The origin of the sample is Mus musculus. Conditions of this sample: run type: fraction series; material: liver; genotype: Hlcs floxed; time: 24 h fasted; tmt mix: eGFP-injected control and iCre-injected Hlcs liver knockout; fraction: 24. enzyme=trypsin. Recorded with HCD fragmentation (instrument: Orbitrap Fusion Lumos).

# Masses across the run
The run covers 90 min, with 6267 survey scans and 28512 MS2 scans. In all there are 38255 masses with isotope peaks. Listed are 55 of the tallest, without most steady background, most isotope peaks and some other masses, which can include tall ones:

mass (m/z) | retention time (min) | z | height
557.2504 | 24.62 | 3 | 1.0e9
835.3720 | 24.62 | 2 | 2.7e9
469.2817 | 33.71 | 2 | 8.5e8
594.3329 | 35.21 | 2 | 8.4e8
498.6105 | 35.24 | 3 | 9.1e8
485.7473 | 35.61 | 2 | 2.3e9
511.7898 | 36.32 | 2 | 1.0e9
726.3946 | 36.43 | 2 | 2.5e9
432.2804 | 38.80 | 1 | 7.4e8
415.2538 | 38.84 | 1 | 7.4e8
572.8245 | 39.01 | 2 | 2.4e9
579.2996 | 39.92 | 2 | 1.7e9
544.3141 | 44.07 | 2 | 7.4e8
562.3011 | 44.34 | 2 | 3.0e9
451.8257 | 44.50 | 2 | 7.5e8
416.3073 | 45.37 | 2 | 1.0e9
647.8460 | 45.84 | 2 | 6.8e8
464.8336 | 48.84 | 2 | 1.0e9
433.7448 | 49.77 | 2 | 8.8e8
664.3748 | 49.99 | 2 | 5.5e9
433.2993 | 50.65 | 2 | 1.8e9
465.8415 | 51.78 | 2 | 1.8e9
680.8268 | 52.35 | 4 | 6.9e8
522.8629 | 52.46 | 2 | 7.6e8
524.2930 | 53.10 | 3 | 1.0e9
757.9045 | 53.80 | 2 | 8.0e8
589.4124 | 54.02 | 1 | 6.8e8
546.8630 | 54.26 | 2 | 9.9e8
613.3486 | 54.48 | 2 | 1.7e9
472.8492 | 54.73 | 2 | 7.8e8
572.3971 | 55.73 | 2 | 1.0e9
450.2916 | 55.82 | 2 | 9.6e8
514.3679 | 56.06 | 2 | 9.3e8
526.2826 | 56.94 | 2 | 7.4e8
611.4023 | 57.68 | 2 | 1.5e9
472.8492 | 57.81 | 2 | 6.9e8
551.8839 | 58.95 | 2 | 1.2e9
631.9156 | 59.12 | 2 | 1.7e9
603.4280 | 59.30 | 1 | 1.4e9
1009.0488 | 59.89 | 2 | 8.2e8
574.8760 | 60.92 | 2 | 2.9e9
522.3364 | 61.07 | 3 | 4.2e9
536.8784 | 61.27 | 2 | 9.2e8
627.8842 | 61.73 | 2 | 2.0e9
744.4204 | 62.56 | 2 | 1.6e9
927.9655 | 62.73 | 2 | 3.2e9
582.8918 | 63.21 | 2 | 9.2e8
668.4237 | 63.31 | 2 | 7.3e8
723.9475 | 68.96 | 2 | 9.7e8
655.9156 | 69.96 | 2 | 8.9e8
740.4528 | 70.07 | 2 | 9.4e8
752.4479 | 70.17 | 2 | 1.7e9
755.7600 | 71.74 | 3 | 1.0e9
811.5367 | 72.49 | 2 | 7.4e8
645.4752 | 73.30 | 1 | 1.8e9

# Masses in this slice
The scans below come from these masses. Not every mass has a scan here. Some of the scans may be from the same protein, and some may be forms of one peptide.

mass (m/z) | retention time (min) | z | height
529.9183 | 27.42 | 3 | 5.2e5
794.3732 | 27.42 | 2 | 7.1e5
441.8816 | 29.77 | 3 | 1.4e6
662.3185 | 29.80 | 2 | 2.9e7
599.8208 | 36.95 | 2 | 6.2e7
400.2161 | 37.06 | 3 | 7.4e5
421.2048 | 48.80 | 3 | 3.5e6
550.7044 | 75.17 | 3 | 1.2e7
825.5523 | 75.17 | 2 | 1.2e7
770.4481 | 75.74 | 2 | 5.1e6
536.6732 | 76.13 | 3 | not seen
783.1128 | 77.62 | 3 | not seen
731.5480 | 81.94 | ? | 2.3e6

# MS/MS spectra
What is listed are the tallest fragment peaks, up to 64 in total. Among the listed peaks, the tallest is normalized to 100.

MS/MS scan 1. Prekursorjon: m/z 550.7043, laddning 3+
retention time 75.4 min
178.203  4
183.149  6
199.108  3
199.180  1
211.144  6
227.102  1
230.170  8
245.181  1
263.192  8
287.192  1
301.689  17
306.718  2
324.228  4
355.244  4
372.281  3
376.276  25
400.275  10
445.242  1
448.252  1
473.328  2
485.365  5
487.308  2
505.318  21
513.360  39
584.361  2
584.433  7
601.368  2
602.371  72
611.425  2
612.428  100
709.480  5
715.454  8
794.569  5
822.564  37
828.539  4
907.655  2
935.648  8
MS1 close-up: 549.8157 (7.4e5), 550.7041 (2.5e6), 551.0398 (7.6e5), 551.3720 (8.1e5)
Explained peaks:
- 183.15: int. PI-CO
- 199.11: int. PE-CO
- 211.14: int. PI
- 227.10: int. PE
- 230.17: intact tag
- 287.19: b1
- 301.69: y3 2+
- 324.23: int. PIL
- 372.28: a2
- 376.28: y1
- 400.28: b2
- 485.37: a3
- 487.31: y2-H2O
- 505.32: y2
- 513.36: b3
- 584.36: y3-H2O
- 584.43: a4
- 602.37: y3
- 612.43: b4
- 709.48: b5
- 715.45: y4
- 794.57: a6
- 822.56: b6
- 828.54: y5
- 907.66: a7
- 935.65: b7
Rank 1: [TMT6plex]-GLLVPILLPEK[TMT6plex], probability 0.99
Protein: Mannose-P-dolichol utilization defect 1 protein (Mpdu1, Q9R0Q9)

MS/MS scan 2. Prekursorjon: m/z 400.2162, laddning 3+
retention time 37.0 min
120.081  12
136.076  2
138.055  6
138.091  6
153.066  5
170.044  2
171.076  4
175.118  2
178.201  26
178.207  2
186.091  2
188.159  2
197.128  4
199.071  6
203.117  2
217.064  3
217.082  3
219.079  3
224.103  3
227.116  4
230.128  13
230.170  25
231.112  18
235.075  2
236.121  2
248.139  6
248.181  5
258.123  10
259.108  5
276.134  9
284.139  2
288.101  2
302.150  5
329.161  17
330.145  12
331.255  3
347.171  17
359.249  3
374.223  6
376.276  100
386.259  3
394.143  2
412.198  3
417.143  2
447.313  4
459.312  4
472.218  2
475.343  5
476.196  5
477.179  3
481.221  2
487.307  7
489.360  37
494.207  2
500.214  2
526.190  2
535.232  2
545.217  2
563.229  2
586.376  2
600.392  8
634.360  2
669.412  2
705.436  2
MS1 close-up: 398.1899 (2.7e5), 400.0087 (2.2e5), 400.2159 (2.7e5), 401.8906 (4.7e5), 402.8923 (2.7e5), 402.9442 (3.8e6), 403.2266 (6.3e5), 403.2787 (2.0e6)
Explained peaks:
- 120.08: immonium F
- 199.07: int. SE-H2O
- 217.06: int. M[Oxidation]S-H2O
- 217.08: int. SE
- 219.08: int. AM[Oxidation]
- 230.17: intact tag
- 235.08: int. M[Oxidation]S
- 248.14: a2
- 258.12: b2-H2O
- 259.11: b2-NH3
- 276.13: b2
- 329.16: b3-H2O
- 330.15: b3-NH3
- 347.17: b3
- 359.25: y1-NH3
- 376.28: y1
- 476.20: b4-H2O
- 477.18: b4-NH3
- 489.36: y2
- 494.21: b4
- 563.23: b5-H2O
- 600.39: y3-H2O
- 705.44: y4
Rank 1: QFAM[Oxidation]SELK[TMT6plex], probability 0.99
Protein: Cytochrome P450 4A10 (Cyp4a10, O88833)

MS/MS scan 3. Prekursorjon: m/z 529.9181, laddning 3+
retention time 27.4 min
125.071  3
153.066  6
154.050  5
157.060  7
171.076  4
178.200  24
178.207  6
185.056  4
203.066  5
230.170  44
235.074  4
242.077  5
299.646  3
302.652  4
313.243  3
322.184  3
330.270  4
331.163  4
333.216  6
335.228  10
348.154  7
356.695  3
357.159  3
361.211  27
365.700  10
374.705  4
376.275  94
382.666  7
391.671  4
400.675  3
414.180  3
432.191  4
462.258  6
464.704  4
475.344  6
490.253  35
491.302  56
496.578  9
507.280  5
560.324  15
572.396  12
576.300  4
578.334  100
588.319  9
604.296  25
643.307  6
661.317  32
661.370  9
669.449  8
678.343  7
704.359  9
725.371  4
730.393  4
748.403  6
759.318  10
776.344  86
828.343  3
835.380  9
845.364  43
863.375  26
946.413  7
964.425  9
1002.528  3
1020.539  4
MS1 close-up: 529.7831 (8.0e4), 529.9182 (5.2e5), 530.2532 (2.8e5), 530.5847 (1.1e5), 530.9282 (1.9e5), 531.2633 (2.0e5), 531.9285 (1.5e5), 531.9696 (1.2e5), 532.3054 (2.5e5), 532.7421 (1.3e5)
Explained peaks:
- 185.06: int. DS-H2O
- 203.07: int. DS
- 230.17: intact tag
- 235.07: int. SM[Oxidation]
- 333.22: a1
- 361.21: b1
- 376.28: y1
- 462.26: a2
- 490.25: b2
- 491.30: y2
- 560.32: y3-H2O
- 576.30: a3
- 578.33: y3
- 604.30: b3
- 643.31: b4-H2O
- 661.32: b4
- 661.37: y4-CH4SO
- 725.37: y4
- 748.40: y5-CH4SO
- 759.32: b5-NH3
- 776.34: b5
- 835.38: a6
- 845.36: b6-H2O
- 863.38: b6
- 946.41: b7-CH4SO
Rank 1: [TMT6plex]-MENGDSM[Oxidation]SDK[TMT6plex], probability 0.99
Protein: Cytochrome P450 4A10 (Cyp4a10, O88833)

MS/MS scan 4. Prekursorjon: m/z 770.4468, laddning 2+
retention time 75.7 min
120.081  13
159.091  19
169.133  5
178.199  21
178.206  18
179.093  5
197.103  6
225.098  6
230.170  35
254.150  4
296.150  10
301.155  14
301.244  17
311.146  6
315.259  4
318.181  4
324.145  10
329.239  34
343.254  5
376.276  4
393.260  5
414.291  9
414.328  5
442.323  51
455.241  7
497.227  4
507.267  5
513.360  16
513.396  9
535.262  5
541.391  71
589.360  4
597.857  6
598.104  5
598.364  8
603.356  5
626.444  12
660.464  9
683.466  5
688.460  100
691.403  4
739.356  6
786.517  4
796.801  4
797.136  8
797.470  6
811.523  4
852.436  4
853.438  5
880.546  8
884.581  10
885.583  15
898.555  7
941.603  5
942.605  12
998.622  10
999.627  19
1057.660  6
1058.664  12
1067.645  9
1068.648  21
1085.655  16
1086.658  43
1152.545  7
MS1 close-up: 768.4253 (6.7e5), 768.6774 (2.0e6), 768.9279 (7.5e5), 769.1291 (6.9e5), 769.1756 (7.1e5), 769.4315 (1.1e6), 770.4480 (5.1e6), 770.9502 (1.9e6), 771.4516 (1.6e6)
Explained peaks:
- 120.08: immonium F
- 159.09: immonium W
- 197.10: int. SH-CO
- 225.10: int. SH
- 230.17: intact tag
- 254.15: int. PVG
- 296.15: int. HW-CO
- 301.24: a1
- 318.18: y2
- 324.15: int. HW
- 329.24: b1
- 414.33: a2
- 442.32: b2
- 455.24: y3
- 513.40: a3
- 535.26: int. PVGGSH
- 541.39: b3
- 660.46: a4
- 688.46: b4
- 852.44: y8
- 884.58: b6
- 941.60: b7
- 998.62: b8
- 1057.66: a9
- 1067.65: b9-H2O
- 1085.66: b9
Rank 1: [TMT6plex]-VLVFPVGGSHWL, probability 0.99
Protein: UDP-glucuronosyltransferase (Ugt1a5, B2RT14)

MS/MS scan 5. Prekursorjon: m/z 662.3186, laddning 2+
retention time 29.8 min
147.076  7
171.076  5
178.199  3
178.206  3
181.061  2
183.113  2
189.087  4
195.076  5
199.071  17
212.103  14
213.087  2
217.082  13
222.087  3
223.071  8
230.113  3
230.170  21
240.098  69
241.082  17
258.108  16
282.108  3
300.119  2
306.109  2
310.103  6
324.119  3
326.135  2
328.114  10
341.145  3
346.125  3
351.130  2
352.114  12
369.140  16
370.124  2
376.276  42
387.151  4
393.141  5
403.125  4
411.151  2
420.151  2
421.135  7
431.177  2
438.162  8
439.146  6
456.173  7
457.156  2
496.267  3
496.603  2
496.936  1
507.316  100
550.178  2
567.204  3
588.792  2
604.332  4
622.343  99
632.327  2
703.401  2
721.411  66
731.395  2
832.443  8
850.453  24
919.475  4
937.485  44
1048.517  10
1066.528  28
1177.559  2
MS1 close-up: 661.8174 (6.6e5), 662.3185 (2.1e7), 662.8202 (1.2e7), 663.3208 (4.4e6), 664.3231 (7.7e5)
Explained peaks:
- 189.09: int. DT-CO
- 199.07: int. DT-H2O
- 217.08: int. DT
- 230.11: a2
- 230.17: intact tag
- 240.10: b2-H2O
- 241.08: b2-NH3
- 258.11: b2
- 328.11: int. DTE-H2O
- 346.13: int. DTE
- 376.28: y1
- 456.17: b4-H2O
- 457.16: b4-NH3
- 507.32: y2
- 588.79: y8-H2O 2+
- 604.33: y3-H2O
- 622.34: y3
- 703.40: y4-H2O
- 721.41: y4
- 832.44: y5-H2O
- 850.45: y5
- 1048.52: y7-H2O
- 1066.53: y7
- 1177.56: y8-NH3
Rank 1: [Acetyl]-SQDTEVDMK[TMT6plex], probability 0.99
Protein: Amino acid transporter heavy chain SLC3A2 (Slc3a2, P10852)

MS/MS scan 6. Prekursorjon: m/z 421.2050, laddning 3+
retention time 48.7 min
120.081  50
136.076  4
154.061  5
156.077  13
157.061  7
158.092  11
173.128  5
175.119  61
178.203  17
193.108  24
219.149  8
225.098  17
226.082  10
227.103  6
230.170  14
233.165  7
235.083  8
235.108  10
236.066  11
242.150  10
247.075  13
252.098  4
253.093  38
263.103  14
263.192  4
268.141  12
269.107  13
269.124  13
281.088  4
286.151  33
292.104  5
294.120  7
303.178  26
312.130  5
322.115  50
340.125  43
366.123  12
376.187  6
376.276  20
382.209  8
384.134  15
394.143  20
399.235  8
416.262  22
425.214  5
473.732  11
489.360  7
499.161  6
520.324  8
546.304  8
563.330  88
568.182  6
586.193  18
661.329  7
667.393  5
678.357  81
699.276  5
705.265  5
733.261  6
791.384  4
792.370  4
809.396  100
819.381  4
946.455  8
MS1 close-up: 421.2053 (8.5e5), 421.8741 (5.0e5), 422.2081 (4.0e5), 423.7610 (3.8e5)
Explained peaks:
- 120.08: immonium F
- 158.09: y1-NH3
- 173.13: a2
- 175.12: y1
- 225.10: int. DH-CO
- 235.11: int. DF-CO
- 242.15: int. LQ
- 247.08: int. MD
- 253.09: int. DH
- 263.10: int. DF
- 269.11: int. HM
- 286.15: y2-NH3
- 303.18: y2
- 322.12: int. SDH-H2O
- 340.13: int. SDH
- 376.19: int. DFL
- 384.13: int. DHM
- 394.14: int. MDF
- 399.24: y3-NH3
- 416.26: y3
- 473.73: y7 2+
- 499.16: int. DHMD
- 546.30: y4-NH3
- 563.33: y4
- 661.33: y5-NH3
- 678.36: y5
- 699.28: b6
- 791.38: y6-H2O
- 792.37: y6-NH3
- 809.40: y6
- 946.46: y7
Rank 1: LSDHMDFLQR, probability 0.99
Protein: UDP-glucuronosyltransferase (Ugt1a5, B2RT14)

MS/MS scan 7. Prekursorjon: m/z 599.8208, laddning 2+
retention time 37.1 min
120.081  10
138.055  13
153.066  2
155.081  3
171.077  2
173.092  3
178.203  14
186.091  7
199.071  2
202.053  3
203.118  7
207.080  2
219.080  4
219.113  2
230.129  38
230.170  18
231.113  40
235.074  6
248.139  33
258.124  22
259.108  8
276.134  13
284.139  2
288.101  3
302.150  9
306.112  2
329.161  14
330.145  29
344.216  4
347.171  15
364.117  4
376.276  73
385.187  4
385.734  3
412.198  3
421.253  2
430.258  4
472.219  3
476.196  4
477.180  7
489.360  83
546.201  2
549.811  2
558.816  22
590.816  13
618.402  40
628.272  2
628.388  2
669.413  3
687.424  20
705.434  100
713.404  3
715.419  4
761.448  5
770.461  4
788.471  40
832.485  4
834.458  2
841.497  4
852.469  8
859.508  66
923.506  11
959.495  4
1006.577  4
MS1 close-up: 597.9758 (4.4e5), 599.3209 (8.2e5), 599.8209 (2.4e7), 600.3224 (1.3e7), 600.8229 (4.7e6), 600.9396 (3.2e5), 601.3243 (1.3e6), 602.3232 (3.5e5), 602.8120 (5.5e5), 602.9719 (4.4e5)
Same neutral mass as scan 2, at another charge and at about the same time. Shared peaks include scan 2's b2, b3, y1, y2 and y4.
Explained peaks:
- 120.08: immonium F
- 207.08: int. M[Oxidation]S-CO
- 219.08: int. AM[Oxidation]
- 219.11: int. FA
- 230.17: intact tag
- 235.07: int. M[Oxidation]S
- 248.14: a2
- 258.12: b2-H2O
- 259.11: b2-NH3
- 276.13: b2
- 288.10: int. AM[Oxidation]S-H2O
- 306.11: int. AM[Oxidation]S
- 329.16: b3-H2O
- 330.15: b3-NH3
- 344.22: y4-H2O 2+
- 347.17: b3
- 364.12: int. M[Oxidation]SE
- 376.28: y1
- 476.20: b4-H2O
- 477.18: b4-NH3
- 489.36: y2
- 590.82: precursor-H2O 2+
- 618.40: y3
- 687.42: y4-H2O
- 705.43: y4
- 788.47: y5-CH4SO
- 834.46: y5-H2O
- 852.47: y5
- 859.51: y6-CH4SO
- 923.51: y6
- 1006.58: y7-CH4SO
Rank 1: QFAM[Oxidation]SELK[TMT6plex], probability 0.99
Protein: Cytochrome P450 4A10 (Cyp4a10, O88833)

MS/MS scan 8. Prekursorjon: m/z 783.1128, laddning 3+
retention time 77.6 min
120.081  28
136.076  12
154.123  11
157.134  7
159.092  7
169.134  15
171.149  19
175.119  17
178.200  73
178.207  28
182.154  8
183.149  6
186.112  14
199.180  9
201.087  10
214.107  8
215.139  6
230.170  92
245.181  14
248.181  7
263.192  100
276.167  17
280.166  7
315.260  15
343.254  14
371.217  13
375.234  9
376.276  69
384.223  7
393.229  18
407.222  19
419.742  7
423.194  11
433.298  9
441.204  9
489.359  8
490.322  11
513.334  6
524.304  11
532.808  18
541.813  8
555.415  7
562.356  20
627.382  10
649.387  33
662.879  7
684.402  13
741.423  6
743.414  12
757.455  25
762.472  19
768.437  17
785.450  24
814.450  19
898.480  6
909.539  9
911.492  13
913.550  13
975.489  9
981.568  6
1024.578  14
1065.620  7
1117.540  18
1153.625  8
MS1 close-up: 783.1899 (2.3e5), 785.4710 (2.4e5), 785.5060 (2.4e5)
Explained peaks:
- 120.08: immonium F
- 159.09: immonium W
- 230.17: intact tag
- 315.26: a1
- 343.25: b1
- 376.28: y1
- 384.22: b5-H2O 2+
- 393.23: b5 2+
- 490.32: b2
- 532.81: b8-H2O 2+
- 541.81: b8 2+
- 562.36: y2
- 627.38: b3
- 649.39: y3
- 662.88: b10 2+
- 684.40: b4
- 757.46: a5
- 762.47: y4
- 785.45: b5
- 909.54: y5
- 981.57: b7
Rank 1: [TMT6plex]-LFHGTPVTIENFLSWK[TMT6plex], probability 0.99
Protein: RWD domain-containing protein 1 (Rwdd1, Q9CQK7)

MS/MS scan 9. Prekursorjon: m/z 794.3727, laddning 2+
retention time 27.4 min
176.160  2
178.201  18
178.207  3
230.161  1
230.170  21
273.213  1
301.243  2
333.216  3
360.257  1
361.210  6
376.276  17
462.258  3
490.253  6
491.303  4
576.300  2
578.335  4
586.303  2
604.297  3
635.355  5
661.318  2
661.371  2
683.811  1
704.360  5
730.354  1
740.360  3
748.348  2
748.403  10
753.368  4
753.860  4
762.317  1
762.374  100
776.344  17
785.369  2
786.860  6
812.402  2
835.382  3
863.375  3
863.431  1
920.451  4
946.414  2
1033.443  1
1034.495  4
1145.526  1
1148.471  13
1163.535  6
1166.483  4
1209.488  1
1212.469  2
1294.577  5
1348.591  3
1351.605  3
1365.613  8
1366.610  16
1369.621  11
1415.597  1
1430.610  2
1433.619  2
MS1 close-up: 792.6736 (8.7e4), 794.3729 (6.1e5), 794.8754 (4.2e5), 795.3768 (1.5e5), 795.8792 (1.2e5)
The same neutral mass as scan 3, at another charge and at about the same time. Recurring here: scan 3's b2, b3, b4, b5, b6, y1, y2 and y3.
Explained peaks:
- 230.17: intact tag
- 333.22: a1
- 361.21: b1
- 376.28: y1
- 462.26: a2
- 490.25: b2
- 491.30: y2
- 576.30: a3
- 578.34: y3
- 604.30: b3
- 661.32: b4
- 661.37: y4-CH4SO
- 748.35: a5
- 748.40: y5-CH4SO
- 762.37: precursor-CH4SO 2+
- 776.34: b5
- 785.37: precursor-H2O 2+
- 812.40: y5
- 835.38: a6
- 863.38: b6
- 863.43: y6-CH4SO
- 920.45: y7-CH4SO
- 946.41: b7-CH4SO
- 1033.44: b8-CH4SO
- 1034.50: y8-CH4SO
- 1148.47: b9-CH4SO
- 1163.54: y9-CH4SO
- 1212.47: b9
Rank 1: [TMT6plex]-MENGDSM[Oxidation]SDK[TMT6plex], probability 0.99
Protein: Cytochrome P450 4A10 (Cyp4a10, O88833)

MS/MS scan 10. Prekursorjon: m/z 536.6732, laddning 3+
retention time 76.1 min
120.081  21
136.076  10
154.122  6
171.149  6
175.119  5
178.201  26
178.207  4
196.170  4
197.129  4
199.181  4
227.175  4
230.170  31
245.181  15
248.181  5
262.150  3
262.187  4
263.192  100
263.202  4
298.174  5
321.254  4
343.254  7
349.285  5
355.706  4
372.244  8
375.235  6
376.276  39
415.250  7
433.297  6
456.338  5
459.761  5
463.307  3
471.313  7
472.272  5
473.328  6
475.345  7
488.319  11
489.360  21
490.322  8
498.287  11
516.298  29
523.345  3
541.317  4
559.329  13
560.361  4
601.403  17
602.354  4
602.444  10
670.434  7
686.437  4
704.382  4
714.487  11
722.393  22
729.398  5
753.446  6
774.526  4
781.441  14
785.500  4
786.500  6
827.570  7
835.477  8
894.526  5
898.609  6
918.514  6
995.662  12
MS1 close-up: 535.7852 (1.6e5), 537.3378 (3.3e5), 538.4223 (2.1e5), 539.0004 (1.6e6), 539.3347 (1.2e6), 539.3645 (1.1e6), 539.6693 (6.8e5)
Explained peaks:
- 175.12: y1
- 230.17: intact tag
- 262.15: y2
- 375.24: y3
- 415.25: b3
- 488.32: y4
- 498.29: b4-H2O
- 516.30: b4
- 601.40: y5
- 714.49: y6
- 753.45: a7
- 781.44: b7
- 827.57: y7
- 894.53: b8
- 898.61: y8
- 995.66: y9
Rank 1: [TMT6plex]-GGATPPALLLLLSR, probability 0.99
Protein: Vacuolar protein sorting-associated protein 51 homolog (Vps51, Q3UVL4)

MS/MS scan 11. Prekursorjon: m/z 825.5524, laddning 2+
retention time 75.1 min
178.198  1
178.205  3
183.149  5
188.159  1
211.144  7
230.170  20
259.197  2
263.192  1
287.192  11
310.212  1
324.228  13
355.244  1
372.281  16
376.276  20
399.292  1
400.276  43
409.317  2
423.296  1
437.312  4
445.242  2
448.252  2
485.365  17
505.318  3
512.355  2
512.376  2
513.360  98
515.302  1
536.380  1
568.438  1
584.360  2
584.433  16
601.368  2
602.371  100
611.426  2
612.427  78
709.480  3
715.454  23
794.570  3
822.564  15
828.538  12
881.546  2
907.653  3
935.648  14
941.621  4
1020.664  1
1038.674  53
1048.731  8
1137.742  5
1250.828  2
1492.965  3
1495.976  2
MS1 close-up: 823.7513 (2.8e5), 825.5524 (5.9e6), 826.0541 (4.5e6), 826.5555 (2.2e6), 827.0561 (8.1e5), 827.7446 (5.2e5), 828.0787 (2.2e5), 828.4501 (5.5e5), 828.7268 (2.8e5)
The same neutral mass as scan 1, at another charge and at about the same time. The peaks in common include that scan's b5, b6, b7, y1, y2, y3, y4 and y5.
Explained peaks:
- 183.15: int. PI-CO
- 211.14: int. PI
- 230.17: intact tag
- 259.20: a1
- 287.19: b1
- 310.21: int. LVP
- 324.23: int. PIL
- 372.28: a2
- 376.28: y1
- 400.28: b2
- 423.30: int. LLVP
- 437.31: int. PILL
- 485.37: a3
- 505.32: y2
- 513.36: b3
- 584.36: y3-H2O
- 584.43: a4
- 602.37: y3
- 612.43: b4
- 709.48: b5
- 715.45: y4
- 794.57: a6
- 822.56: b6
- 828.54: y5
- 907.65: a7
- 935.65: b7
- 941.62: y6
- 1020.66: y7-H2O
- 1038.67: y7
- 1048.73: b8
- 1137.74: y8
- 1250.83: y9
Rank 1: [TMT6plex]-GLLVPILLPEK[TMT6plex], probability 0.99
Protein: Mannose-P-dolichol utilization defect 1 protein (Mpdu1, Q9R0Q9)

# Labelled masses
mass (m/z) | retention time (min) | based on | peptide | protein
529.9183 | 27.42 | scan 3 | [TMT6plex]-MENGDSM[Oxidation]SDK[TMT6plex] | Cyp4a10
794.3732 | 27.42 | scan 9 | [TMT6plex]-MENGDSM[Oxidation]SDK[TMT6plex] | Cyp4a10
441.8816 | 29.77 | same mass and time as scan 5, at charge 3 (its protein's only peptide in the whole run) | [Acetyl]-SQDTEVDMK[TMT6plex] | Slc3a2 (rests on one peptide)
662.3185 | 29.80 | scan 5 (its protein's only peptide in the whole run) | [Acetyl]-SQDTEVDMK[TMT6plex] | Slc3a2 (rests on one peptide)
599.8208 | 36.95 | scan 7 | QFAM[Oxidation]SELK[TMT6plex] | Cyp4a10
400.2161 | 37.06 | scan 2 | QFAM[Oxidation]SELK[TMT6plex] | Cyp4a10
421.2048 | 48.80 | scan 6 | LSDHMDFLQR | Ugt1a5
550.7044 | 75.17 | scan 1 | [TMT6plex]-GLLVPILLPEK[TMT6plex] | Mpdu1
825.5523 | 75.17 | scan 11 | [TMT6plex]-GLLVPILLPEK[TMT6plex] | Mpdu1
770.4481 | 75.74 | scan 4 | [TMT6plex]-VLVFPVGGSHWL | Ugt1a5
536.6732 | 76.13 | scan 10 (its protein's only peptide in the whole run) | [TMT6plex]-GGATPPALLLLLSR | Vps51 (rests on one peptide)
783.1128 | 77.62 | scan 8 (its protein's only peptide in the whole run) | [TMT6plex]-LFHGTPVTIENFLSWK[TMT6plex] | Rwdd1 (rests on one peptide)
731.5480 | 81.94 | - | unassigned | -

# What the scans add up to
- Scans 2, 3, 7 and 9: 2 peptides of Cytochrome P450 4A10 (Cyp4a10, O88833). These scans cover residues 299-308 and 460-467 of its 509 residues.
- Scans 4 and 6: 2 peptides of UDP-glucuronosyltransferase (Ugt1a5, B2RT14). These scans cover residues 27-38 and 196-205 of its 529 residues.